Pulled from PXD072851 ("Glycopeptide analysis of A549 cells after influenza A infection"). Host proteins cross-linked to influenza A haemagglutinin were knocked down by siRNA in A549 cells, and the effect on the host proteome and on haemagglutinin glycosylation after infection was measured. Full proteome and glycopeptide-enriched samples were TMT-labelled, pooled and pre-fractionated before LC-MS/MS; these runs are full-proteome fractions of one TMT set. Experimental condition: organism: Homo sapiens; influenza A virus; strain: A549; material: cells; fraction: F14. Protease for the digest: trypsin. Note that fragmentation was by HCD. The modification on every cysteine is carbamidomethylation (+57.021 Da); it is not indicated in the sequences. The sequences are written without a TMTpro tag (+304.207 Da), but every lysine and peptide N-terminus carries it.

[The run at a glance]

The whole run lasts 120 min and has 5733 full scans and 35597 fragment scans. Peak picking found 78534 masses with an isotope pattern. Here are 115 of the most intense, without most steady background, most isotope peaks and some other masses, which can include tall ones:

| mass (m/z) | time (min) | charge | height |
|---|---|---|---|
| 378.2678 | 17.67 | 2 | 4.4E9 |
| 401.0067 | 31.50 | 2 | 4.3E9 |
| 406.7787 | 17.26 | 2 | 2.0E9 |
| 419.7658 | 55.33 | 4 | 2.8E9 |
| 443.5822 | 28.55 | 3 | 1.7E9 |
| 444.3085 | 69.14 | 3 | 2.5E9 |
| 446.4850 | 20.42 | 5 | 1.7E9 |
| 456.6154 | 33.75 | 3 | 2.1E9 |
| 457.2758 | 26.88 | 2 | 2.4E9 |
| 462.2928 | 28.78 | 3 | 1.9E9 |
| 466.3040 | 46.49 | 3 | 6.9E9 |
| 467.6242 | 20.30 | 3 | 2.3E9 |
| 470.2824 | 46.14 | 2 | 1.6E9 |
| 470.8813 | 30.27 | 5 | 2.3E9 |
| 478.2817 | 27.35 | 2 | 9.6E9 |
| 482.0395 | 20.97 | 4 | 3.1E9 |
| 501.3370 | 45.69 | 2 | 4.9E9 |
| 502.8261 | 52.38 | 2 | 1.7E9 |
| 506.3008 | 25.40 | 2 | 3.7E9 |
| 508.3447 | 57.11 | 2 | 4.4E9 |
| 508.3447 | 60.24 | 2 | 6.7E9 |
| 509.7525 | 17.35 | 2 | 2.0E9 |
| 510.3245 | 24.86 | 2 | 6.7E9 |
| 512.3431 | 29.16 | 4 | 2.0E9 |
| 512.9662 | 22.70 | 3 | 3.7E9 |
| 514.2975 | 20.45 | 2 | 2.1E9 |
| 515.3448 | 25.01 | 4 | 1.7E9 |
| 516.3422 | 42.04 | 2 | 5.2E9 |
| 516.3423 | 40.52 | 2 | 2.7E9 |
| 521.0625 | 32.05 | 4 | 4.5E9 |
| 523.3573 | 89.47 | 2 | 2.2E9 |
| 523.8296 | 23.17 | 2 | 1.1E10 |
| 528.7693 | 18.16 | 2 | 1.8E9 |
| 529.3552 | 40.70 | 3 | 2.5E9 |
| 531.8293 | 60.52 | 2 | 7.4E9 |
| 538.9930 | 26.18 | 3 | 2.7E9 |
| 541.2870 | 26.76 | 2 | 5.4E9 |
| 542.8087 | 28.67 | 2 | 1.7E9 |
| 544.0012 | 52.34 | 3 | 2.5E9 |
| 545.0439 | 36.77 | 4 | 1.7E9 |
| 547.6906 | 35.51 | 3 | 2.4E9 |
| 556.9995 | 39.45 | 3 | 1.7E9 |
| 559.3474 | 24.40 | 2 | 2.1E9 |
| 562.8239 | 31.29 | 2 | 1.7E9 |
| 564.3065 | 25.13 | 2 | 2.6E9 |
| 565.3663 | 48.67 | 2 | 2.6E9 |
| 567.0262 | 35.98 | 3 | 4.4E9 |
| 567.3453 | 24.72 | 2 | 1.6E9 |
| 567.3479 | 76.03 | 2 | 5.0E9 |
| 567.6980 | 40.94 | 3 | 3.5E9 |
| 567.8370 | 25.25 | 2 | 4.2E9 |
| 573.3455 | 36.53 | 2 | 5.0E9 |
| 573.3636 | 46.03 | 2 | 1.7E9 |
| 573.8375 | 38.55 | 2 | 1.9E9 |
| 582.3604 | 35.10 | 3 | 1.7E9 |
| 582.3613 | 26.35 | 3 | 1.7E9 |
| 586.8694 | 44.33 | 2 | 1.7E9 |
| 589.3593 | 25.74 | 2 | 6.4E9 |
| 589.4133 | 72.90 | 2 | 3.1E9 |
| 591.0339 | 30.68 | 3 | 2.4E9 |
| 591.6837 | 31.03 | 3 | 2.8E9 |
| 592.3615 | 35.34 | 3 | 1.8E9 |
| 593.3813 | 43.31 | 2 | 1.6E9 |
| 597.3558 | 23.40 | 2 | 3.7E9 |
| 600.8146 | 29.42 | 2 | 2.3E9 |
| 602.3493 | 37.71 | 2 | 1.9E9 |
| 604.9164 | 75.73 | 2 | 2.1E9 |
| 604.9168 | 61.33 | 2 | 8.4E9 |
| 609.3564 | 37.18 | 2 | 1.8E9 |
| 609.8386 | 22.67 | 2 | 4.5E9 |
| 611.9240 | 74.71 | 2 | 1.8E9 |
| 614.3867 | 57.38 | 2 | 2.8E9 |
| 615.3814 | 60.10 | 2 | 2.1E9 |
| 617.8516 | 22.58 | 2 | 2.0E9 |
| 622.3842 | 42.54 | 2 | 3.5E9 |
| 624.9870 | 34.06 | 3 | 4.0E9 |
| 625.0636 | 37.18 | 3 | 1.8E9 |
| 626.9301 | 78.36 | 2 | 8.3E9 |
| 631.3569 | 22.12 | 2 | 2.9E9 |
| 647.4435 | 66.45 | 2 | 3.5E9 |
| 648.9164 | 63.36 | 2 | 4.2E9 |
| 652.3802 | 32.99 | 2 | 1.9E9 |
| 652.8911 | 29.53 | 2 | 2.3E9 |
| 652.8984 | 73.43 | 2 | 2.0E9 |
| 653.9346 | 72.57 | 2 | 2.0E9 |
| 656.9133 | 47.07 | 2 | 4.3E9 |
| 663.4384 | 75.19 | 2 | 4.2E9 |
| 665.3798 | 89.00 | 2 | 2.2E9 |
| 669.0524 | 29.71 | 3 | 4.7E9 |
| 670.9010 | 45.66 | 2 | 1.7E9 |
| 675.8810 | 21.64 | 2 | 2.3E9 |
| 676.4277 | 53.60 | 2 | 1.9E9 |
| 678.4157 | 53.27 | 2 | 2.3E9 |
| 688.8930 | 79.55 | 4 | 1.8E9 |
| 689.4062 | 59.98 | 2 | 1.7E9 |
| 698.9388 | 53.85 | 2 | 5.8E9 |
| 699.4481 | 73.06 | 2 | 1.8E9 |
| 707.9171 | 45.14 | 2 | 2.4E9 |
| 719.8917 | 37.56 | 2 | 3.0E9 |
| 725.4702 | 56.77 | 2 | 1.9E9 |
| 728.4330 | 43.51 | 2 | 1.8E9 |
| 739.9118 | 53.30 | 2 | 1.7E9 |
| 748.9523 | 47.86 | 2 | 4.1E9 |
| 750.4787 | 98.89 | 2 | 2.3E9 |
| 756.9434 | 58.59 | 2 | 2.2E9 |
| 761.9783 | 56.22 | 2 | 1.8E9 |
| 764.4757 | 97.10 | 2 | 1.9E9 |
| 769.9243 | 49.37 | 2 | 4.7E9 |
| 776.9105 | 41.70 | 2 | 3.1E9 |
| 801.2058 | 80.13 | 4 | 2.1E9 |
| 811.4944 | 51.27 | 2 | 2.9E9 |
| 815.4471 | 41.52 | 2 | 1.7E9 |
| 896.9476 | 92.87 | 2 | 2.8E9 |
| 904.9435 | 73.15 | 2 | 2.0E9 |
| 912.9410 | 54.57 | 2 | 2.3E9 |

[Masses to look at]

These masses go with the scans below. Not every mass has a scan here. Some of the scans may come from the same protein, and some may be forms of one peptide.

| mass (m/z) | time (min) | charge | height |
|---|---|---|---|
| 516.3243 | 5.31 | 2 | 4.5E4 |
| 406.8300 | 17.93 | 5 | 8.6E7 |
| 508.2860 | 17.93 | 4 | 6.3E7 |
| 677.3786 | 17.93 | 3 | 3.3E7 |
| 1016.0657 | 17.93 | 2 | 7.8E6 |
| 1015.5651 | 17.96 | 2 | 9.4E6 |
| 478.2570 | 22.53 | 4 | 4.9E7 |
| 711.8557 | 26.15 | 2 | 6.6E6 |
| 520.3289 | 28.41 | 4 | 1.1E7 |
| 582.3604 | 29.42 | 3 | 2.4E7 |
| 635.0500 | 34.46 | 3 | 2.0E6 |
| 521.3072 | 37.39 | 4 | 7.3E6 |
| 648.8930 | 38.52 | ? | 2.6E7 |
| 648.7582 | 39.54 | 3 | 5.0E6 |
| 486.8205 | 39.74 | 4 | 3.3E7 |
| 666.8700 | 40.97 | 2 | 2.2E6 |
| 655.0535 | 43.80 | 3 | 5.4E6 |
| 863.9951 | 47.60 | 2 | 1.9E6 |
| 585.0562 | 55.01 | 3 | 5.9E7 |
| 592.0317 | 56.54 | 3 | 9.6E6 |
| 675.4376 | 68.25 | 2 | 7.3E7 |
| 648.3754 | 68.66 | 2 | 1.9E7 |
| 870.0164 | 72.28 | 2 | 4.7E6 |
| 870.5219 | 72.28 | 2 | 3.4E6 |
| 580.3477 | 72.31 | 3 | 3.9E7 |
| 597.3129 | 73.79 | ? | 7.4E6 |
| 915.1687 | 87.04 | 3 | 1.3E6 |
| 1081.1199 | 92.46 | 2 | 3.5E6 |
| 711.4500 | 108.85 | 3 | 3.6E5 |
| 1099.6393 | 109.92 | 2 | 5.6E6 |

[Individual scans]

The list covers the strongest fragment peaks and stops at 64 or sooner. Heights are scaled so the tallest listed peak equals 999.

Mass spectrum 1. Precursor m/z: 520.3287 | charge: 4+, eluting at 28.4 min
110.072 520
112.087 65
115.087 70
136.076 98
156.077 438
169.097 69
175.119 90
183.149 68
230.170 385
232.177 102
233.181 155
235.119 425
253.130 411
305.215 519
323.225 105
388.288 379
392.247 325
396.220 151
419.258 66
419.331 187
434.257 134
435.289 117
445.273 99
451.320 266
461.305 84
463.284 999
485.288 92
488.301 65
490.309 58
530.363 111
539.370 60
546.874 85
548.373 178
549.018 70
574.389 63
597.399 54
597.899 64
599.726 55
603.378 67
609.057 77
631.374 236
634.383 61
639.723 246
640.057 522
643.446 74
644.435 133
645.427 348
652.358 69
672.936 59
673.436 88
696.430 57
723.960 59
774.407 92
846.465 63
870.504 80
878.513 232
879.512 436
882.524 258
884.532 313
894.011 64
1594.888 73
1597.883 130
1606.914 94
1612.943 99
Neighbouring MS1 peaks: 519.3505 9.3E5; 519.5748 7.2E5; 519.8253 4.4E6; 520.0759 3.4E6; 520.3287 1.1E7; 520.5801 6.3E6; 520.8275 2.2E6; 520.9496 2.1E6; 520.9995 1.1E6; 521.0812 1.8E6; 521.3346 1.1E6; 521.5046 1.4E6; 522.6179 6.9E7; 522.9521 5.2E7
Fragment assignments: 451.320 = y1, 548.373 = y2, 645.427 = y3, 539.370 = y4++, 644.435 = y6++, 549.018 = y10+++, 434.257 = b1, 396.220 = b5++, 530.363 = y2-H2O, 774.407 = b5-NH3, 112.087 = imm(R-NH3), 305.215 = whole tag
Sequences that fit:
#1 ESGGRPIKPPK | 90%
Protein: Bromodomain-containing protein 3 (BRD3, Q15059)

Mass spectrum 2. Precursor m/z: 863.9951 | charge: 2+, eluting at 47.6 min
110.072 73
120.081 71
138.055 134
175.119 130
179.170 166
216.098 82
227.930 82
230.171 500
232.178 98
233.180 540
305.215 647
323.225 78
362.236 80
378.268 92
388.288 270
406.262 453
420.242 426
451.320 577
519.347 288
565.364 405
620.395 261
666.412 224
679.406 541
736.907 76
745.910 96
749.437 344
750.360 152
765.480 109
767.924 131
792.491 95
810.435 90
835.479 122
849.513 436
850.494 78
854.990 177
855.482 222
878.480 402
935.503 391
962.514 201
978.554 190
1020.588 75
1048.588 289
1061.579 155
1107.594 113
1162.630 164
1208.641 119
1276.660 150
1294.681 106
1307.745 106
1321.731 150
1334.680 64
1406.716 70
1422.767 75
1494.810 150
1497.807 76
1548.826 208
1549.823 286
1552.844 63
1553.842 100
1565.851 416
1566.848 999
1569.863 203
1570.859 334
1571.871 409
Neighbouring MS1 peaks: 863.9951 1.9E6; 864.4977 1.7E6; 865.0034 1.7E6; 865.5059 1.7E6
Fragment assignments: 451.320 = y1, 565.364 = y2, 679.406 = y3, 792.491 = y4, 849.513 = y5, 978.554 = y6, 1107.594 = y7, 1208.641 = y8, 1321.731 = y9, 406.262 = b1, 519.347 = b2, 620.395 = b3, 749.437 = b4, 878.480 = b5, 935.503 = b6, 1048.588 = b7, 1162.630 = b8, 378.268 = a1, 1020.588 = a7, 854.990 = precursor-H2O++, 855.482 = precursor-NH3++, 305.215 = whole tag
Sequences that fit:
#1 TLTEEGINNK | 99%
Protein: Cingulin-like protein 1 (CGNL1, Q0VF96)

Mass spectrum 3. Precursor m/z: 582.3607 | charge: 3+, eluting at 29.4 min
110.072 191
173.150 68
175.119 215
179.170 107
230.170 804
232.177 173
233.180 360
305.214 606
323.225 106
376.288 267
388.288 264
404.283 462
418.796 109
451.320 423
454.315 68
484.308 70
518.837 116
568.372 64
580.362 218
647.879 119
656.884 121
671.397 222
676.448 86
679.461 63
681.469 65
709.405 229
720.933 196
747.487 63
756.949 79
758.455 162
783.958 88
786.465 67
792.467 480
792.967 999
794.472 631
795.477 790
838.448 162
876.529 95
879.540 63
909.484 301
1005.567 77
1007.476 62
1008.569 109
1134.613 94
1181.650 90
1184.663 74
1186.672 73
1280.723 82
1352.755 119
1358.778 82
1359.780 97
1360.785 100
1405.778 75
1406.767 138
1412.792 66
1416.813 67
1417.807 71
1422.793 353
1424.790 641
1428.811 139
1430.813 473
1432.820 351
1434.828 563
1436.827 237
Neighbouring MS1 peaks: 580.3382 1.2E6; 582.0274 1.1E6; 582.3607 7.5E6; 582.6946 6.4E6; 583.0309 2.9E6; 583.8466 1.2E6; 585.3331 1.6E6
Fragment assignments: 451.320 = y1, 580.362 = y2, 709.405 = y3, 838.448 = y4, 909.484 = y5, 671.397 = y6++, 404.283 = b1, 418.796 = b2++, 454.315 = b3++, 518.837 = b4++, 647.879 = b6++, 376.288 = a1, 305.214 = whole tag
Sequences that fit:
#1 VKAEEEK | 98%
Protein: Bromodomain-containing protein 3 (BRD3, Q15059)

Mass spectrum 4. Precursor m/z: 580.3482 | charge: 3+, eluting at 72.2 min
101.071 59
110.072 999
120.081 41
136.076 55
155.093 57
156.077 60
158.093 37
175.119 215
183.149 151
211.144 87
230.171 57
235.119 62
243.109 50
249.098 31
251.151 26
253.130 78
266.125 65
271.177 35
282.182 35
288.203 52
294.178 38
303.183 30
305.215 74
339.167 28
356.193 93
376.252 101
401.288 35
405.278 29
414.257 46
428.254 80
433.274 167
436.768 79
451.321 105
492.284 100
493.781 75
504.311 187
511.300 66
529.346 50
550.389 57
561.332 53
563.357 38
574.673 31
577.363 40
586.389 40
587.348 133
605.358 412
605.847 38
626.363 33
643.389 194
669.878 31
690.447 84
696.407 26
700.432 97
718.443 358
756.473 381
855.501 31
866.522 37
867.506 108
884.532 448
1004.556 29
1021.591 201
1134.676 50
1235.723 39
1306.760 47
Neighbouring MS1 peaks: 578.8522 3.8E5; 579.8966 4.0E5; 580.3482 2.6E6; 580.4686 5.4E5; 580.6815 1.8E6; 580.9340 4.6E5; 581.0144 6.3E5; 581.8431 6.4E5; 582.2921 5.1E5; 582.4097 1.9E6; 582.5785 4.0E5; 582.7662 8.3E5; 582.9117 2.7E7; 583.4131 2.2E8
Fragment assignments: 175.119 = y1, 288.203 = y2, 401.288 = y3, 529.346 = y4, 643.389 = y5, 756.473 = y6, 884.532 = y7, 1021.591 = y8, 511.300 = y8++, 1134.676 = y9, 1235.723 = y10, 1306.760 = y11, 433.274 = b1, 504.311 = b2, 605.358 = b3, 718.443 = b4, 855.501 = b5, 428.254 = b5++, 492.284 = b6++, 605.847 = b8++, 669.878 = b9++, 158.093 = y1-NH3, 271.177 = y2-NH3, 626.363 = y5-NH3, 867.506 = y7-NH3, 1004.556 = y8-NH3, 587.348 = b3-H2O, 700.432 = b4-H2O, 405.278 = a1, 577.363 = a3, 690.447 = a4, 574.673 = precursor-NH3+++, 243.109 = int. NQ, 251.151 = int. LH, 266.125 = int. HQ, 356.193 = int. QLN, 101.071 = imm(Q), 110.072 = imm(H), 305.215 = whole tag
Sequences that fit:
#1 QATLHQLNQILR | 99%
Protein: Mediator of RNA polymerase II transcription subunit 14 (MED14, O60244)

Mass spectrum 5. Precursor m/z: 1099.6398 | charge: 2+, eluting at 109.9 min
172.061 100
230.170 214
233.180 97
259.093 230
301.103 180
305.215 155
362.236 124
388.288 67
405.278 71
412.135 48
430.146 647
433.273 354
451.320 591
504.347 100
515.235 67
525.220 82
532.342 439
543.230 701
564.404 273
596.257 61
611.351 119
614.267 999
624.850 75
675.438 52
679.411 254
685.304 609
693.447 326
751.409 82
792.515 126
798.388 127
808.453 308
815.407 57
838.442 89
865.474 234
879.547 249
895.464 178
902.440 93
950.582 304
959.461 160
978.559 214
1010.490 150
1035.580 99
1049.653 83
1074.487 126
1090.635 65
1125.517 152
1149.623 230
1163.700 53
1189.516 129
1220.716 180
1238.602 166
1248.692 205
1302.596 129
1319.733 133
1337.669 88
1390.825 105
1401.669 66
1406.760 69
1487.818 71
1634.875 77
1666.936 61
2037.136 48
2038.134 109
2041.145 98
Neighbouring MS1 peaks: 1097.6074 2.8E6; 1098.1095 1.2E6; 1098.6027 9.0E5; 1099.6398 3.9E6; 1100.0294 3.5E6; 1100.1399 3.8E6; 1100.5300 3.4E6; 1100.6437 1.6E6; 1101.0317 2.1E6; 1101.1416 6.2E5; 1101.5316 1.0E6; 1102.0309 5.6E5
Fragment assignments: 451.320 = y1, 564.404 = y2, 693.447 = y3, 792.515 = y4, 879.547 = y5, 950.582 = y6, 1049.653 = y7, 1163.700 = y8, 1220.716 = y9, 1390.825 = y11, 1666.936 = y13, 362.236 = b1, 433.273 = b2, 532.342 = b3, 679.411 = b4, 808.453 = b5, 865.474 = b6, 978.559 = b7, 1035.580 = b8, 1149.623 = b9, 1248.692 = b10, 1319.733 = b11, 1406.760 = b12, 1634.875 = b14, 675.438 = y3-H2O, 1487.818 = b13-H2O, 405.278 = a2, 504.347 = a3, 1090.635 = precursor-H2O++, 305.215 = whole tag
Sequences that fit:
#1 GAVFEGLGNVASVELK | 99%
Protein: Protein Njmu-R1 (C17orf75, Q9HAS0)

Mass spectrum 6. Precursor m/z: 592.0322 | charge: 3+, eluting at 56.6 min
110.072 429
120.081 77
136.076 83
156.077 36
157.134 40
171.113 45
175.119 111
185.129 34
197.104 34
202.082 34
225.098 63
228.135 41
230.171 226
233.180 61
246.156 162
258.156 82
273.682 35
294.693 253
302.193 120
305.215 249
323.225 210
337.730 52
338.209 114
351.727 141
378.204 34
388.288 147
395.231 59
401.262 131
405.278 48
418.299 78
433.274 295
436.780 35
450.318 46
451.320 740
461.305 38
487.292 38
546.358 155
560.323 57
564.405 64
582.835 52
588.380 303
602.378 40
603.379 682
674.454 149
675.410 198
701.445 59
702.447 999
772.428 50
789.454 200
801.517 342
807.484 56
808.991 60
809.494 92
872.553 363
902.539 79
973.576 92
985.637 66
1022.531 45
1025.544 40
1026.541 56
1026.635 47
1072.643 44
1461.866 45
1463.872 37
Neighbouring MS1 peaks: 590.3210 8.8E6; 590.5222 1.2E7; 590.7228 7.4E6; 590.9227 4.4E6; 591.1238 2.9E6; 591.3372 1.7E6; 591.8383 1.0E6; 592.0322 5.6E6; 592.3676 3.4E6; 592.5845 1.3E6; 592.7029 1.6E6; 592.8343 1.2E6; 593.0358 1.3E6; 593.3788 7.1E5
Fragment assignments: 451.320 = y1, 588.380 = y2, 294.693 = y2++, 675.410 = y3, 338.209 = y3++, 789.454 = y4, 395.231 = y4++, 902.539 = y5, 973.576 = y6, 487.292 = y6++, 1072.643 = y7, 433.274 = b1, 546.358 = b2, 603.379 = b3, 702.447 = b4, 801.517 = b5, 872.553 = b6, 985.637 = b7, 772.428 = y4-NH3, 405.278 = a1, 674.454 = a4, 157.134 = int. AL-CO, 171.113 = int. LG, 185.129 = int. AL, 197.104 = int. SH-CO, 202.082 = int. NS, 225.098 = int. SH, 228.135 = int. LN, 110.072 = imm(H), 305.215 = whole tag
Sequences that fit:
#1 QLGVVALNSHK | 99%
Protein: Ubinuclein-2 (UBN2, Q6ZU65)

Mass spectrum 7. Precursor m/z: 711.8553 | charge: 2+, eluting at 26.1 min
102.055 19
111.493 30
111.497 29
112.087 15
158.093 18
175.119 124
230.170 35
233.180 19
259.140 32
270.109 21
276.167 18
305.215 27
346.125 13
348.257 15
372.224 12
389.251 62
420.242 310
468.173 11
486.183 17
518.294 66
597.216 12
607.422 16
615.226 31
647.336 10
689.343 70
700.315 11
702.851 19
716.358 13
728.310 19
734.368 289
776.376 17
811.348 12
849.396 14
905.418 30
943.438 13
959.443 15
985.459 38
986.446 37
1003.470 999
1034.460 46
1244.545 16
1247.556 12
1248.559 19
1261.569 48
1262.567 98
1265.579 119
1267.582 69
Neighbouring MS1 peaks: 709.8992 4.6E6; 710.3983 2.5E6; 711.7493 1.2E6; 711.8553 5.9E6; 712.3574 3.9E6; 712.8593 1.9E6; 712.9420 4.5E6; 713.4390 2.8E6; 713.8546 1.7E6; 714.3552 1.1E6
Fragment assignments: 175.119 = y1, 276.167 = y2, 389.251 = y3, 518.294 = y4, 647.336 = y5, 734.368 = y6, 849.396 = y7, 1003.470 = y9, 420.242 = b1, 689.343 = b4, 776.376 = b5, 905.418 = b6, 1034.460 = b7, 158.093 = y1-NH3, 259.140 = y2-NH3, 372.224 = y3-NH3, 716.358 = y6-H2O, 985.459 = y9-H2O, 986.446 = y9-NH3, 702.851 = precursor-H2O++, 270.109 = int. PGD, 346.125 = int. SEE, 486.183 = int. PGDSE, 615.226 = int. PGDSEE, 102.055 = imm(E), 112.087 = imm(R-NH3), 305.215 = whole tag
Sequences that fit:
#1 DPGDSEELTR | 99%
Protein: Uncharacterized protein C1orf198 (C1orf198, Q9H425)

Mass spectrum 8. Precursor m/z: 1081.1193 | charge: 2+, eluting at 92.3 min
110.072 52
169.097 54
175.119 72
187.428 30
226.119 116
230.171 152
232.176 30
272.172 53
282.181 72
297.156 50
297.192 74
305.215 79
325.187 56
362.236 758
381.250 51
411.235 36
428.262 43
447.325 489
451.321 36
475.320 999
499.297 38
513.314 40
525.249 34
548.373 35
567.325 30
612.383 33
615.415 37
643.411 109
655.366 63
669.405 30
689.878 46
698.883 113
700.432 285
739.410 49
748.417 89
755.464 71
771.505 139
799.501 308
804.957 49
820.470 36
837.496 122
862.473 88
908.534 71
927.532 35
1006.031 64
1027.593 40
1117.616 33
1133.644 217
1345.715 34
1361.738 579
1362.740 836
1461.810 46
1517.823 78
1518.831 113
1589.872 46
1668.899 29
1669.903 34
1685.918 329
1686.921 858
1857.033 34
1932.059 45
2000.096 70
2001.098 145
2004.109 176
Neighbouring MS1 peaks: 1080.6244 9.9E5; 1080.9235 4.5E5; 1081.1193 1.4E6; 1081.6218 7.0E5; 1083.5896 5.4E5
Fragment assignments: 175.119 = y1, 428.262 = y4, 499.297 = y5, 612.383 = y6, 669.405 = y7, 837.496 = y9, 908.534 = y10, 1133.644 = y12, 567.325 = y12++, 1361.738 = y14, 1517.823 = y16, 1685.918 = y18, 362.236 = b1, 475.320 = b2, 643.411 = b4, 700.432 = b5, 799.501 = b6, 1027.593 = b8, 411.235 = y4-NH3, 820.470 = y9-NH3, 1668.899 = y18-NH3, 447.325 = a2, 615.415 = a4, 771.505 = a6, 169.097 = int. PA, 226.119 = int. PQ, 282.181 = int. IPA, 297.156 = int. PQA, 325.187 = int. PAGV, 525.249 = int. PMPQA, 305.215 = whole tag, 1362.740 = y14 isotope, 1518.831 = y16 isotope, 1669.903 = y18-NH3 isotope, 1686.921 = y18 isotope
Sequences that fit:
#1 GIPAGVPMPQAPAGLAGPVR as its M+1 isotope | 99%
Protein: Small nuclear ribonucleoprotein-associated proteins B and B' (SNRPB, P14678)

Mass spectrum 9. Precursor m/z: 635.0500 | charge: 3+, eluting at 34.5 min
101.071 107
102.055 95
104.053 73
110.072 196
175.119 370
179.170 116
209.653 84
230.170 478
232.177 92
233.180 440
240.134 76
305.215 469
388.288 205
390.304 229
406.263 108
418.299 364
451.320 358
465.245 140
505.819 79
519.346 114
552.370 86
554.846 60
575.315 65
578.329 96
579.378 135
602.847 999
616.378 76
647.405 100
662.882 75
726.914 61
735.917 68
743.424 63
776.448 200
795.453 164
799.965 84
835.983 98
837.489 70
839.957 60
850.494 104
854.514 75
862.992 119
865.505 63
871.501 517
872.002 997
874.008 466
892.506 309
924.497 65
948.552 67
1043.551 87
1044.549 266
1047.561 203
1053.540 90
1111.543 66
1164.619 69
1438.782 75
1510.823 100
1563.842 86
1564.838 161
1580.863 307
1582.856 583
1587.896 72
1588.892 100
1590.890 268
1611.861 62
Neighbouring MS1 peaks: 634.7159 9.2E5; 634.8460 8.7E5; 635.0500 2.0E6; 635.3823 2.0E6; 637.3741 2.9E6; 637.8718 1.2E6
Fragment assignments: 451.320 = y1, 579.378 = y2, 795.453 = y4, 924.497 = y5, 1053.540 = y6, 743.424 = y7++, 418.299 = b1, 554.846 = b4++, 662.882 = b6++, 726.914 = b7++, 390.304 = a1, 101.071 = imm(Q), 102.055 = imm(E), 305.215 = whole tag
Sequences that fit:
#1 LKEESEQK | 90%
Protein: Cingulin-like protein 1 (CGNL1, Q0VF96)

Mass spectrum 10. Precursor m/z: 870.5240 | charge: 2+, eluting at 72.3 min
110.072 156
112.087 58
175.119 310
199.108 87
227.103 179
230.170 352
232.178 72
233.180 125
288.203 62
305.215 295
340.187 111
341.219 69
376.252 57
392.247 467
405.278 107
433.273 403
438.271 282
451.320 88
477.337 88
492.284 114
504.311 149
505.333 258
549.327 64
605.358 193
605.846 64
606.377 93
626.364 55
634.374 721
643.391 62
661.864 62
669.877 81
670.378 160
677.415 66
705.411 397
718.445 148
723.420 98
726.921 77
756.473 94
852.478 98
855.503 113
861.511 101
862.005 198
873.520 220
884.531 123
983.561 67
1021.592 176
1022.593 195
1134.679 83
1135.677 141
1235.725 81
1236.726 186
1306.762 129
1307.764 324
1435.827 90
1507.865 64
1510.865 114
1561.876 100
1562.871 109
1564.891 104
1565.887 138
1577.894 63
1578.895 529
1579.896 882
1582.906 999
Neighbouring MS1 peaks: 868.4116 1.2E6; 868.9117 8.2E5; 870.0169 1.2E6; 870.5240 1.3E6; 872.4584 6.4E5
Fragment assignments: 175.119 = y1, 288.203 = y2, 643.391 = y5, 756.473 = y6, 884.531 = y7, 1021.592 = y8, 1134.679 = y9, 1235.725 = y10, 1306.762 = y11, 433.273 = b1, 504.311 = b2, 605.358 = b3, 718.445 = b4, 855.503 = b5, 983.561 = b6, 492.284 = b6++, 605.846 = b8++, 669.877 = b9++, 626.364 = y5-NH3, 405.278 = a1, 861.511 = precursor-NH3++, 110.072 = imm(H), 112.087 = imm(R-NH3), 305.215 = whole tag, 670.378 = b9++ isotope, 862.005 = precursor-NH3++ isotope, 1022.593 = y8 isotope, 1135.677 = y9 isotope, 1236.726 = y10 isotope, 1307.764 = y11 isotope
Sequences that fit:
#1 QATLHQLNQILR as its M+1 isotope | 90%
Protein: Mediator of RNA polymerase II transcription subunit 14 (MED14, O60244)

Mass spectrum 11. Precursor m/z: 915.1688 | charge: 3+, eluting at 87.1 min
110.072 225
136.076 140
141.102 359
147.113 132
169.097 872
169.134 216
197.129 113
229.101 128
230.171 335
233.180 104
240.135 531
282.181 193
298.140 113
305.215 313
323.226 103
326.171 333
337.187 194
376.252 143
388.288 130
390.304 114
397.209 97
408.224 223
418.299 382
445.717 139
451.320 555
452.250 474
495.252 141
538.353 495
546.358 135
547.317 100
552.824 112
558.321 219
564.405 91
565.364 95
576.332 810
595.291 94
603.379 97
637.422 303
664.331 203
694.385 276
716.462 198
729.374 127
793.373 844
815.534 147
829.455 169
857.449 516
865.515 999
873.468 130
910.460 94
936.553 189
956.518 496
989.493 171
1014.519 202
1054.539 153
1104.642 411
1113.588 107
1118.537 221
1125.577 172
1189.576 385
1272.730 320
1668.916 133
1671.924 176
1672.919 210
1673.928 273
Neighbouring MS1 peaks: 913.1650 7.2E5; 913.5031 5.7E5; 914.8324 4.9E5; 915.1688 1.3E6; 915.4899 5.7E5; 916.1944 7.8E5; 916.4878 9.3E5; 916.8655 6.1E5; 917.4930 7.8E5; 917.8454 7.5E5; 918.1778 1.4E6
Fragment assignments: 451.320 = y1, 538.353 = y2, 637.422 = y3, 865.515 = y5, 936.553 = y6, 1104.642 = y8, 552.824 = y8++, 1272.730 = y10, 452.250 = b1, 664.331 = b3, 793.373 = b4, 989.493 = b6, 1118.537 = b7, 1189.576 = b8, 729.374 = b4-CH4SO, 1054.539 = b7-CH4SO, 1125.577 = b8-CH4SO, 240.135 = int. APA, 282.181 = int. PAL, 298.140 = int. EAP, 326.171 = int. EPV, 337.187 = int. PAPA, 397.209 = int. PVEA, 408.224 = int. PAPAA, 305.215 = whole tag
Sequences that fit:
#1 M(ox)PDEPVEAPALPAPAAPMVSK as its M+1 isotope | 99%
Protein: Bromodomain-containing protein 3 (BRD3, Q15059)

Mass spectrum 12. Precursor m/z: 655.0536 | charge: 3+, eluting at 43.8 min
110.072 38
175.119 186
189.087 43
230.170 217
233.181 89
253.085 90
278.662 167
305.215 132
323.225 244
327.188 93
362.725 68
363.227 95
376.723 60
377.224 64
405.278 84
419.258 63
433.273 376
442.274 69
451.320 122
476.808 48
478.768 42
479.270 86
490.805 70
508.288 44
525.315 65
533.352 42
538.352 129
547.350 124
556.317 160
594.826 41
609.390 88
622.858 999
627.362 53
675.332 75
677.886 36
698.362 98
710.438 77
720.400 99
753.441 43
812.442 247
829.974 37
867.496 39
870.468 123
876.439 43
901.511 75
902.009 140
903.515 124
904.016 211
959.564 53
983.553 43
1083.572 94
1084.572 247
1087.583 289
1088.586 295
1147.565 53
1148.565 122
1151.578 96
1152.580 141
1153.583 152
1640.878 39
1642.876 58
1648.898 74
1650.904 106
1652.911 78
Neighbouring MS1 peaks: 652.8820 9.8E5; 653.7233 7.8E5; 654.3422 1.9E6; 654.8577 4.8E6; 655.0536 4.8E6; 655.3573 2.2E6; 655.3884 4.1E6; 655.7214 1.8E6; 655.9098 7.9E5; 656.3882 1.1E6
Fragment assignments: no ion series assigned
Sequences that fit: not identified

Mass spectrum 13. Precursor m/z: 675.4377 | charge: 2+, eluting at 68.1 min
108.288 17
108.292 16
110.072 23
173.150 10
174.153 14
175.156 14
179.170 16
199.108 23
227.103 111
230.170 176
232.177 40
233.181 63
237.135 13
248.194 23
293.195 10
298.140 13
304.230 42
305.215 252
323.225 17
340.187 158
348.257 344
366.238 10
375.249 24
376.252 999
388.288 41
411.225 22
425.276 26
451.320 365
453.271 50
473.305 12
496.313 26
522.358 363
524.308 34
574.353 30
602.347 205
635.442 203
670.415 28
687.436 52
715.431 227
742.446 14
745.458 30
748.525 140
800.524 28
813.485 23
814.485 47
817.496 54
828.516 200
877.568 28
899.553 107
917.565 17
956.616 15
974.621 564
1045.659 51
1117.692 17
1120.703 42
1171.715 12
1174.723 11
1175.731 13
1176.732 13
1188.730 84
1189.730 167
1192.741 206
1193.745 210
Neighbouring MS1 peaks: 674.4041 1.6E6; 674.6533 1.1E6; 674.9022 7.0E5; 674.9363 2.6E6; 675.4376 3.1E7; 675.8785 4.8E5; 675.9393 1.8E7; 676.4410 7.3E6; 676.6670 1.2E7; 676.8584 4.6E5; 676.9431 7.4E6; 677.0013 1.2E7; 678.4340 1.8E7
Fragment assignments: 451.320 = y1, 522.358 = y2, 635.442 = y3, 748.525 = y4, 877.568 = y5, 974.621 = y6, 376.252 = b1, 473.305 = b2, 602.347 = b3, 715.431 = b4, 828.516 = b5, 899.553 = b6, 956.616 = y6-H2O, 348.257 = a1, 574.353 = a3, 687.436 = a4, 800.524 = a5, 199.108 = int. PE-CO, 227.103 = int. PE, 340.187 = int. PEL, 453.271 = int. PELL, 524.308 = int. PELLA, 305.215 = whole tag
Sequences that fit:
#1 APELLAK | 99%
Protein: Cullin-2 (CUL2, Q13617)

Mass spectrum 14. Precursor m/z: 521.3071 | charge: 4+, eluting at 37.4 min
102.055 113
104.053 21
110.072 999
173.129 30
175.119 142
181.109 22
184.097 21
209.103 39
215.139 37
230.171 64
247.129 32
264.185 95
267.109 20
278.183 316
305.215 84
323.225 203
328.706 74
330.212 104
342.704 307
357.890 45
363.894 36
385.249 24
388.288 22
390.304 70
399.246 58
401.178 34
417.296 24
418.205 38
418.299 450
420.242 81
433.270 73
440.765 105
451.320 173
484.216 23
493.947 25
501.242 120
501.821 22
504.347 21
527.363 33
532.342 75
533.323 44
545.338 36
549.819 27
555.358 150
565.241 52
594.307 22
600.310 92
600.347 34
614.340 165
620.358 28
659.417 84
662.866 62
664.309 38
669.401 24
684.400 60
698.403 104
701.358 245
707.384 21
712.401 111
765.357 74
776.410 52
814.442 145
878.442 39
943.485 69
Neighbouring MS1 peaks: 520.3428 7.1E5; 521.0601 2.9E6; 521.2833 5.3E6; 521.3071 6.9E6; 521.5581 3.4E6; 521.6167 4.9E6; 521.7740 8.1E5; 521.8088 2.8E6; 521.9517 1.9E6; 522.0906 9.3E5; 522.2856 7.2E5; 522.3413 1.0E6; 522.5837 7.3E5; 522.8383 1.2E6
Fragment assignments: no ion series assigned
Sequences that fit: no confident match

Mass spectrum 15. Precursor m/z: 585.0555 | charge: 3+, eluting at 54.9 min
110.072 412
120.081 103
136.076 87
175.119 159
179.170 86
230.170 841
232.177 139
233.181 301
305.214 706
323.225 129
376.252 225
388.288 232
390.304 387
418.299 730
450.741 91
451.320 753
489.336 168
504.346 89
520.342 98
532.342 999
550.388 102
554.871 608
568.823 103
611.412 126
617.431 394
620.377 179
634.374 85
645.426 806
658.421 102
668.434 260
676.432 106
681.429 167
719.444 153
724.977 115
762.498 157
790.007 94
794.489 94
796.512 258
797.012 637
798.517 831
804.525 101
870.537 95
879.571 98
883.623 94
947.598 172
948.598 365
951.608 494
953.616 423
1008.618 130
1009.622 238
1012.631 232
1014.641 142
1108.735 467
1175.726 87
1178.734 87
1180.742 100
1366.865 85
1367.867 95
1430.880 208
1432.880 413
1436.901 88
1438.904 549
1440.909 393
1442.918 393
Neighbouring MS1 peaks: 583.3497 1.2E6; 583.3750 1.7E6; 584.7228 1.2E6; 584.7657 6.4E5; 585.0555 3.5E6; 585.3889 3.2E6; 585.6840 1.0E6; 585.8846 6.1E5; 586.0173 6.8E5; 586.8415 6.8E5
Fragment assignments: 451.320 = y1, 883.623 = y2, 1108.735 = y4, 554.871 = y4++, 611.412 = y5++, 668.434 = y6++, 418.299 = b1, 532.342 = b2, 645.426 = b3, 870.537 = b5, 390.304 = a1, 504.346 = a2, 617.431 = a3, 658.421 = int. PQK, 305.214 = whole tag
Sequences that fit:
#1 INLPQKK | 98%
Protein: Ribonucleases P/MRP protein subunit POP1 (POP1, Q99575)

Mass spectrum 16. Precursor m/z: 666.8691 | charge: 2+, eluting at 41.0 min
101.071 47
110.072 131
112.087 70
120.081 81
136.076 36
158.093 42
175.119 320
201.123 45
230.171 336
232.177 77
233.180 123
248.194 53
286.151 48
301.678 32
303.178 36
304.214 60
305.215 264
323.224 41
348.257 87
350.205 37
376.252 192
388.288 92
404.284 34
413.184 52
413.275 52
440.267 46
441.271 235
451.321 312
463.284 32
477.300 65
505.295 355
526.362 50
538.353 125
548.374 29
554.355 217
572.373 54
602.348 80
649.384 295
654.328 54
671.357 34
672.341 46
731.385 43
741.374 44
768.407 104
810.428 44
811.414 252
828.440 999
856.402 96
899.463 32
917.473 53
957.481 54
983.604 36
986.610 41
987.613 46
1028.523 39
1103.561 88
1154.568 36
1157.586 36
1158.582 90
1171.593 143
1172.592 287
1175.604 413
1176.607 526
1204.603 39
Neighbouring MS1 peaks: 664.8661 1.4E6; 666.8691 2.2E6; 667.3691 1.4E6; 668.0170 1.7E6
Fragment assignments: 175.119 = y1, 303.178 = y2, 731.385 = y6, 828.440 = y7, 957.481 = y8, 376.252 = b1, 505.295 = b2, 602.348 = b3, 917.473 = b6, 158.093 = y1-NH3, 286.151 = y2-NH3, 810.428 = y7-H2O, 811.414 = y7-NH3, 899.463 = b6-H2O, 348.257 = a1, 477.300 = a2, 413.184 = int. PPMS, 654.328 = int. PPMSLQ, 101.071 = imm(Q), 112.087 = imm(R-NH3), 305.215 = whole tag
Sequences that fit:
#1 AEPPMSLQR | 99%
Protein: Ubinuclein-2 (UBN2, Q6ZU65)

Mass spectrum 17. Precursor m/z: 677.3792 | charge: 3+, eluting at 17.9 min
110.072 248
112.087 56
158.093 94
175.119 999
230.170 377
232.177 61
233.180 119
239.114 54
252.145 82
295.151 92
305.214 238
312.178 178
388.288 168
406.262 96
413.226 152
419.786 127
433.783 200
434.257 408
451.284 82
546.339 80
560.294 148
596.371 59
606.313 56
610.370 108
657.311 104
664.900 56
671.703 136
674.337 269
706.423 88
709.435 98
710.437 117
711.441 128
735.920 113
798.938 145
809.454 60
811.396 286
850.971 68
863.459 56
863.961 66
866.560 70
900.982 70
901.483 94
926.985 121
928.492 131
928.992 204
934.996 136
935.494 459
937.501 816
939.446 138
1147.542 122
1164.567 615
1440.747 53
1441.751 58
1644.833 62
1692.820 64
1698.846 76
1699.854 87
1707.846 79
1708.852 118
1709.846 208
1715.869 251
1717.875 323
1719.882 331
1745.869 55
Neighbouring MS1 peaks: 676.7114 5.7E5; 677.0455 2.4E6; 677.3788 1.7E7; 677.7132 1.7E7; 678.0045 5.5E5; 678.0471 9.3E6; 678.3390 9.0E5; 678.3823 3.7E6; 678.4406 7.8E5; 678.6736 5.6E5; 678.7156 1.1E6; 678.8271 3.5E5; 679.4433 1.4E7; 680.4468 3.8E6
Fragment assignments: 175.119 = y1, 312.178 = y2, 413.226 = y3, 560.294 = y4, 674.337 = y5, 811.396 = y6, 939.446 = y7, 1164.567 = y9, 798.938 = y10++, 434.257 = b1, 866.560 = b2, 433.783 = b2++, 546.339 = b4++, 610.370 = b5++, 735.920 = b7++, 809.454 = b8++, 158.093 = y1-NH3, 295.151 = y2-NH3, 657.311 = y5-NH3, 1147.542 = y9-NH3, 850.971 = b9-H2O++, 406.262 = a1, 671.703 = precursor-NH3+++, 239.114 = int. TH, 110.072 = imm(H), 112.087 = imm(R-NH3), 305.214 = whole tag
Sequences that fit:
#1 EKPQQHNFTHR | 99%
Protein: Transducin beta-like protein 2 (TBL2, Q9Y4P3)

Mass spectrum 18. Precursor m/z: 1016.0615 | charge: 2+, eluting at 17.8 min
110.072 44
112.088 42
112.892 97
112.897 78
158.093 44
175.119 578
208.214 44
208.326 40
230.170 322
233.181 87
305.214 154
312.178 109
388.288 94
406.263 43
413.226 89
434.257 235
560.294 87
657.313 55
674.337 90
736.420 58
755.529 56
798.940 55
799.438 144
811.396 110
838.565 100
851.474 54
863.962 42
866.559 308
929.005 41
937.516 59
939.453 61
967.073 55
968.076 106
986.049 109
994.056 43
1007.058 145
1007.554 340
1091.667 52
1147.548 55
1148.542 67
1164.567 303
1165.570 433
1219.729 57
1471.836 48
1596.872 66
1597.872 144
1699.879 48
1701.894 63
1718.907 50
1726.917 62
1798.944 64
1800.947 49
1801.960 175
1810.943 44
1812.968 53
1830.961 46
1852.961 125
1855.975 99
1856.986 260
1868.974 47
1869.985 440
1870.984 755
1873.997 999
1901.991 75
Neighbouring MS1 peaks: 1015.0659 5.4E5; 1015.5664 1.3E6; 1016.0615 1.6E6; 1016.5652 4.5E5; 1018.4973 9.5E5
Fragment assignments: 175.119 = y1, 312.178 = y2, 413.226 = y3, 560.294 = y4, 674.337 = y5, 811.396 = y6, 939.453 = y7, 1164.567 = y9, 1596.872 = y10, 798.940 = y10++, 434.257 = b1, 866.559 = b2, 1091.667 = b4, 1219.729 = b5, 158.093 = y1-NH3, 657.313 = y5-NH3, 1147.548 = y9-NH3, 406.263 = a1, 838.565 = a2, 1007.058 = precursor-NH3++, 110.072 = imm(H), 112.088 = imm(R-NH3), 305.214 = whole tag, 799.438 = y10++ isotope, 1007.554 = precursor-NH3++ isotope, 1148.542 = y9-NH3 isotope, 1165.570 = y9 isotope, 1597.872 = y10 isotope
Sequences that fit:
#1 EKPQQHNFTHR as its M+1 isotope | 99%
Protein: Transducin beta-like protein 2 (TBL2, Q9Y4P3)

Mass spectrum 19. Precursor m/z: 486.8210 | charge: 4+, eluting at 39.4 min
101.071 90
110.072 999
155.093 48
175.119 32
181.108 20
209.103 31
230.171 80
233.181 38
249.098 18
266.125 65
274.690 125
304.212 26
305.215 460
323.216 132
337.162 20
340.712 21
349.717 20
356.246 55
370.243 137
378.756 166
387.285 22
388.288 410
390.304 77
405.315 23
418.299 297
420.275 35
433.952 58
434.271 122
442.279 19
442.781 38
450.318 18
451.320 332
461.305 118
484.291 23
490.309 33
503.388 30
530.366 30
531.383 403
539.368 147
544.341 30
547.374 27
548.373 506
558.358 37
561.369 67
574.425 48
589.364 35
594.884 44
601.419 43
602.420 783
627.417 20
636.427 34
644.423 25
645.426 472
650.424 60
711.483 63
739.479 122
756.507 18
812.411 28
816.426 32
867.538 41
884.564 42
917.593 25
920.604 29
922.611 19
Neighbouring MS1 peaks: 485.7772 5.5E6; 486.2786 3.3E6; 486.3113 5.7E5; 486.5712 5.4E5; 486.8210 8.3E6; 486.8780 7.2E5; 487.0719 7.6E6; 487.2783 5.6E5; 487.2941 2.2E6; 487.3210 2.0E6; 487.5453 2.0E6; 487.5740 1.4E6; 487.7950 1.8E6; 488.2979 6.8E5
Fragment assignments: 451.320 = y1, 548.373 = y2, 274.690 = y2++, 645.426 = y3, 323.216 = y3++, 539.368 = y4++, 418.299 = b1, 531.383 = b2, 602.420 = b3, 739.479 = b4, 370.243 = b4++, 867.538 = b5, 434.271 = b5++, 650.424 = b6++, 433.952 = b6+++, 530.366 = y2-H2O, 627.417 = y3-H2O, 594.884 = y5-NH3++, 390.304 = a1, 503.388 = a2, 574.425 = a3, 711.483 = a4, 181.108 = int. AH-CO, 209.103 = int. AH, 266.125 = int. HQ, 337.162 = int. AHQ, 561.369 = int. QK, 101.071 = imm(Q), 110.072 = imm(H), 305.215 = whole tag
Sequences that fit:
#1 LLAHQKPPK | 99%
Protein: ATP-dependent 6-phosphofructokinase, liver type (PFKL, P17858)

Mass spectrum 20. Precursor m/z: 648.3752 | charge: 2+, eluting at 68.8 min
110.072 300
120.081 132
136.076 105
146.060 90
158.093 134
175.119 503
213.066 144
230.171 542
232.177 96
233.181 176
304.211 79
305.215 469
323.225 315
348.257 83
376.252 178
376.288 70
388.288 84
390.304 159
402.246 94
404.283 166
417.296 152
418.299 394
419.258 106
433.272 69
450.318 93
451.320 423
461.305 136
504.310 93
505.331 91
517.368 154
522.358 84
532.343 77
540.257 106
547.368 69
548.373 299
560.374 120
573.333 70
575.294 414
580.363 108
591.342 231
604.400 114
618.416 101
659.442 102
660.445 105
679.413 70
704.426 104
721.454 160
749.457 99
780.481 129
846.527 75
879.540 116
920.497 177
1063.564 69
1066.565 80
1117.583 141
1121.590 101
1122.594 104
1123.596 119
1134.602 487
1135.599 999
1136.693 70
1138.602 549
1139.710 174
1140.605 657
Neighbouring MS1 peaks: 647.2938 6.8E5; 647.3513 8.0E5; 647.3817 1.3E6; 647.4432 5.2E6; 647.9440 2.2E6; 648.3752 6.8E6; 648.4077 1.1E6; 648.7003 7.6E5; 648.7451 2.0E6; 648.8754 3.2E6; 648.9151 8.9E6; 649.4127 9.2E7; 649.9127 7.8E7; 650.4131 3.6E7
Fragment assignments: 175.119 = y1, 402.246 = y4, 920.497 = y9, 376.252 = b1, 433.272 = b2, 504.310 = b3, 591.342 = b4, 704.426 = b5, 158.093 = y1-NH3, 575.294 = y5-NH3, 573.333 = b4-H2O, 348.257 = a1, 305.215 = whole tag
Sequences that fit:
#1 AGASLW(kyn)GGLR | 90%
Protein: Integrin alpha-5 (ITGA5, P08648)

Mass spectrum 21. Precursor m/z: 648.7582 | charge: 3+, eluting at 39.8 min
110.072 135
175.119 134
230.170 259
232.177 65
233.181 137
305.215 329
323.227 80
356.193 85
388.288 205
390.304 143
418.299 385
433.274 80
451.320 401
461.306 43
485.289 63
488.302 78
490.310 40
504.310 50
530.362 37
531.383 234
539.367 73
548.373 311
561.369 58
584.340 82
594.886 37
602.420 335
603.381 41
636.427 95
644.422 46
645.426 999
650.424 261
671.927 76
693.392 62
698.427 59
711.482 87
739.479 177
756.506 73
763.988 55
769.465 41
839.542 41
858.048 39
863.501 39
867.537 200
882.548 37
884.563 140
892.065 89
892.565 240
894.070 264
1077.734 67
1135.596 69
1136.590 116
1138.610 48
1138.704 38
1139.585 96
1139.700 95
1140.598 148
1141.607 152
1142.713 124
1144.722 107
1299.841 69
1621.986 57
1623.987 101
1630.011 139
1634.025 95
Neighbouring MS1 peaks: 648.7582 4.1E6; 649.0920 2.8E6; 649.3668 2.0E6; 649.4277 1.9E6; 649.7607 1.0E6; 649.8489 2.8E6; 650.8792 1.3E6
Same neutral mass as scan 19, at another charge and at about the same time. Recurring here: scan 19's b3, b4, b5, b6++, y1, y2, y3 and y4++.
Fragment assignments: 451.320 = y1, 548.373 = y2, 645.426 = y3, 1077.734 = y4, 539.367 = y4++, 671.927 = y6++, 763.988 = y8++, 418.299 = b1, 531.383 = b2, 602.420 = b3, 739.479 = b4, 867.537 = b5, 1299.841 = b6, 650.424 = b6++, 530.362 = y2-H2O, 594.886 = y5-NH3++, 390.304 = a1, 711.482 = a4, 839.542 = a5, 561.369 = int. QK, 698.427 = int. HQK, 769.465 = int. AHQK, 110.072 = imm(H), 305.215 = whole tag
Sequences that fit:
#1 LLAHQKPPK | 99%
Protein: ATP-dependent 6-phosphofructokinase, liver type (PFKL, P17858)

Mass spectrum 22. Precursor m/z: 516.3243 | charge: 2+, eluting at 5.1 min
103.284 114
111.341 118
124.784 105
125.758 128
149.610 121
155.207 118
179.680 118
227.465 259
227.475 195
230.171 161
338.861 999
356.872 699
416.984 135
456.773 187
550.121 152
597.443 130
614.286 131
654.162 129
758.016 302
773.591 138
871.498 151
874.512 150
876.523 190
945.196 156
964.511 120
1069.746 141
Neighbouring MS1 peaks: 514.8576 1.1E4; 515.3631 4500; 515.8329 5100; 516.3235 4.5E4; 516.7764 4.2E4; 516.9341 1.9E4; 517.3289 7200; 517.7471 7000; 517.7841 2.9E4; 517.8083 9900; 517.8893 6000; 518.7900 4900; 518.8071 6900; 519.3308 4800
Fragment assignments: no ion series assigned
Sequences that fit: not identified

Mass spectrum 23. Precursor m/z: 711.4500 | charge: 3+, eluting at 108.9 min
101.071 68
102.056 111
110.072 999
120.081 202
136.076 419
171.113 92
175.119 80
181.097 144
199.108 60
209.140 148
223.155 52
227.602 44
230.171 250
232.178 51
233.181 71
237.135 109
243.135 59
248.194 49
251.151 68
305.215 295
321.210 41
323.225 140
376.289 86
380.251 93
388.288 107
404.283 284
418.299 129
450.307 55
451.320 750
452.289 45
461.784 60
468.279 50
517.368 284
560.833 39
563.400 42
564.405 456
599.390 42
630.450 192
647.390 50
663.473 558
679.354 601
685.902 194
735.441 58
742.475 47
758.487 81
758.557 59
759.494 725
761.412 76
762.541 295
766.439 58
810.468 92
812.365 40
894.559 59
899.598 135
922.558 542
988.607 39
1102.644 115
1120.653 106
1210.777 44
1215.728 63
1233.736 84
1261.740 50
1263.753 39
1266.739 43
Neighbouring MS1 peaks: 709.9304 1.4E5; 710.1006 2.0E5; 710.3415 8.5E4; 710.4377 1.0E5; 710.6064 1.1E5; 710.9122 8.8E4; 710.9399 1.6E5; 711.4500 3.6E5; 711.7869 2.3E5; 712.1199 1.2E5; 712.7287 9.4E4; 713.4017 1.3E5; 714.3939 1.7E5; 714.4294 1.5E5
Fragment assignments: 451.320 = y1, 564.405 = y2, 663.473 = y3, 762.541 = y4, 899.598 = y5, 450.307 = y5++, 1210.777 = y8, 404.283 = b1, 517.368 = b2, 630.450 = b3, 759.494 = b4, 922.558 = b5, 1120.653 = b7, 1233.736 = b8, 685.902 = b9++, 735.441 = b10++, 1102.644 = b7-H2O, 1215.728 = b8-H2O, 376.289 = a1, 894.559 = a5, 171.113 = int. PT-CO, 181.097 = int. PT-H2O, 199.108 = int. PT, 209.140 = int. HV-CO, 223.155 = int. LH-CO, 237.135 = int. HV, 243.135 = int. IE, 251.151 = int. LH, 647.390 = int. PTLHVV, 102.056 = imm(E), 110.072 = imm(H), 136.076 = imm(Y), 305.215 = whole tag
Sequences that fit:
#1 VIIEYPTLHVVLK | 99%
Protein: Box C/D snoRNA protein 1 (ZNHIT6, Q9NWK9)

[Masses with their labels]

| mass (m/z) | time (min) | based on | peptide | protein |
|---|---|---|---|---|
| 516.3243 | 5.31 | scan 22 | unlabelled | - |
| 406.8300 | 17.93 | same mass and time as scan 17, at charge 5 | EKPQQHNFTHR | TBL2 |
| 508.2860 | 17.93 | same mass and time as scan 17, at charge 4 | EKPQQHNFTHR | TBL2 |
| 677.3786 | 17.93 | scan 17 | EKPQQHNFTHR | TBL2 |
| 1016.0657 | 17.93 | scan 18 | EKPQQHNFTHR as its M+1 isotope | TBL2 |
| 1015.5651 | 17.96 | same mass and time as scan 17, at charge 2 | EKPQQHNFTHR | TBL2 |
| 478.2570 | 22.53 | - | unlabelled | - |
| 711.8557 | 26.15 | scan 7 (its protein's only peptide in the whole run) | DPGDSEELTR | C1orf198 (rests on one peptide) |
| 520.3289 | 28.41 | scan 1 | ESGGRPIKPPK | BRD3 |
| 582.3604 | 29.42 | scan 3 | VKAEEEK | BRD3 |
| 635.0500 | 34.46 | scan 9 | LKEESEQK | CGNL1 |
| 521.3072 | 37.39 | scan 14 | unlabelled | - |
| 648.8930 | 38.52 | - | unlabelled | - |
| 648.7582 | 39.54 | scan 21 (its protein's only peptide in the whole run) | LLAHQKPPK | PFKL (rests on one peptide) |
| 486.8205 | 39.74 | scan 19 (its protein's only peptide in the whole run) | LLAHQKPPK | PFKL (rests on one peptide) |
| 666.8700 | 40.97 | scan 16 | AEPPMSLQR | UBN2 |
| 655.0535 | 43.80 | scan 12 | unlabelled | - |
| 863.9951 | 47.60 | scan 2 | TLTEEGINNK | CGNL1 |
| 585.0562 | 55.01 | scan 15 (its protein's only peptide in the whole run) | INLPQKK | POP1 (rests on one peptide) |
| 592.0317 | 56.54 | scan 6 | QLGVVALNSHK | UBN2 |
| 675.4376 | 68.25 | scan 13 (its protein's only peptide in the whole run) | APELLAK | CUL2 (rests on one peptide) |
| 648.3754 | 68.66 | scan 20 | AGASLW(kyn)GGLR | ITGA5 |
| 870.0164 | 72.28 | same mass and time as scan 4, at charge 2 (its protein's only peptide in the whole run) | QATLHQLNQILR | MED14 (rests on one peptide) |
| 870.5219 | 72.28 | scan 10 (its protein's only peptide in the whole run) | QATLHQLNQILR as its M+1 isotope | MED14 (rests on one peptide) |
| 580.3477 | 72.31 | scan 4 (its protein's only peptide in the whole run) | QATLHQLNQILR | MED14 (rests on one peptide) |
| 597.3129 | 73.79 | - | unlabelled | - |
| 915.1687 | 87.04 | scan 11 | M(ox)PDEPVEAPALPAPAAPMVSK as its M+1 isotope | BRD3 |
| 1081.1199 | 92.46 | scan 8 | GIPAGVPMPQAPAGLAGPVR as its M+1 isotope | SNRPB |
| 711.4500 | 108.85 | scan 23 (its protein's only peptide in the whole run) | VIIEYPTLHVVLK | ZNHIT6 (rests on one peptide) |
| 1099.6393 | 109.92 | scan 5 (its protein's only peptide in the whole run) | GAVFEGLGNVASVELK | C17orf75 (rests on one peptide) |

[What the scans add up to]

- Scans 1, 3 and 11: 3 peptides of Bromodomain-containing protein 3 (BRD3, Q15059). These scans cover residues 280-290, 415-435 and 513-519 of its 726 residues.
- Scans 2 and 9: 2 peptides of Cingulin-like protein 1 (CGNL1, Q0VF96). These scans cover residues 177-186 and 922-929 of its 1302 residues.
- Scans 6 and 16: 2 peptides of Ubinuclein-2 (UBN2, Q6ZU65). These scans cover residues 80-88 and 300-310 of its 1347 residues.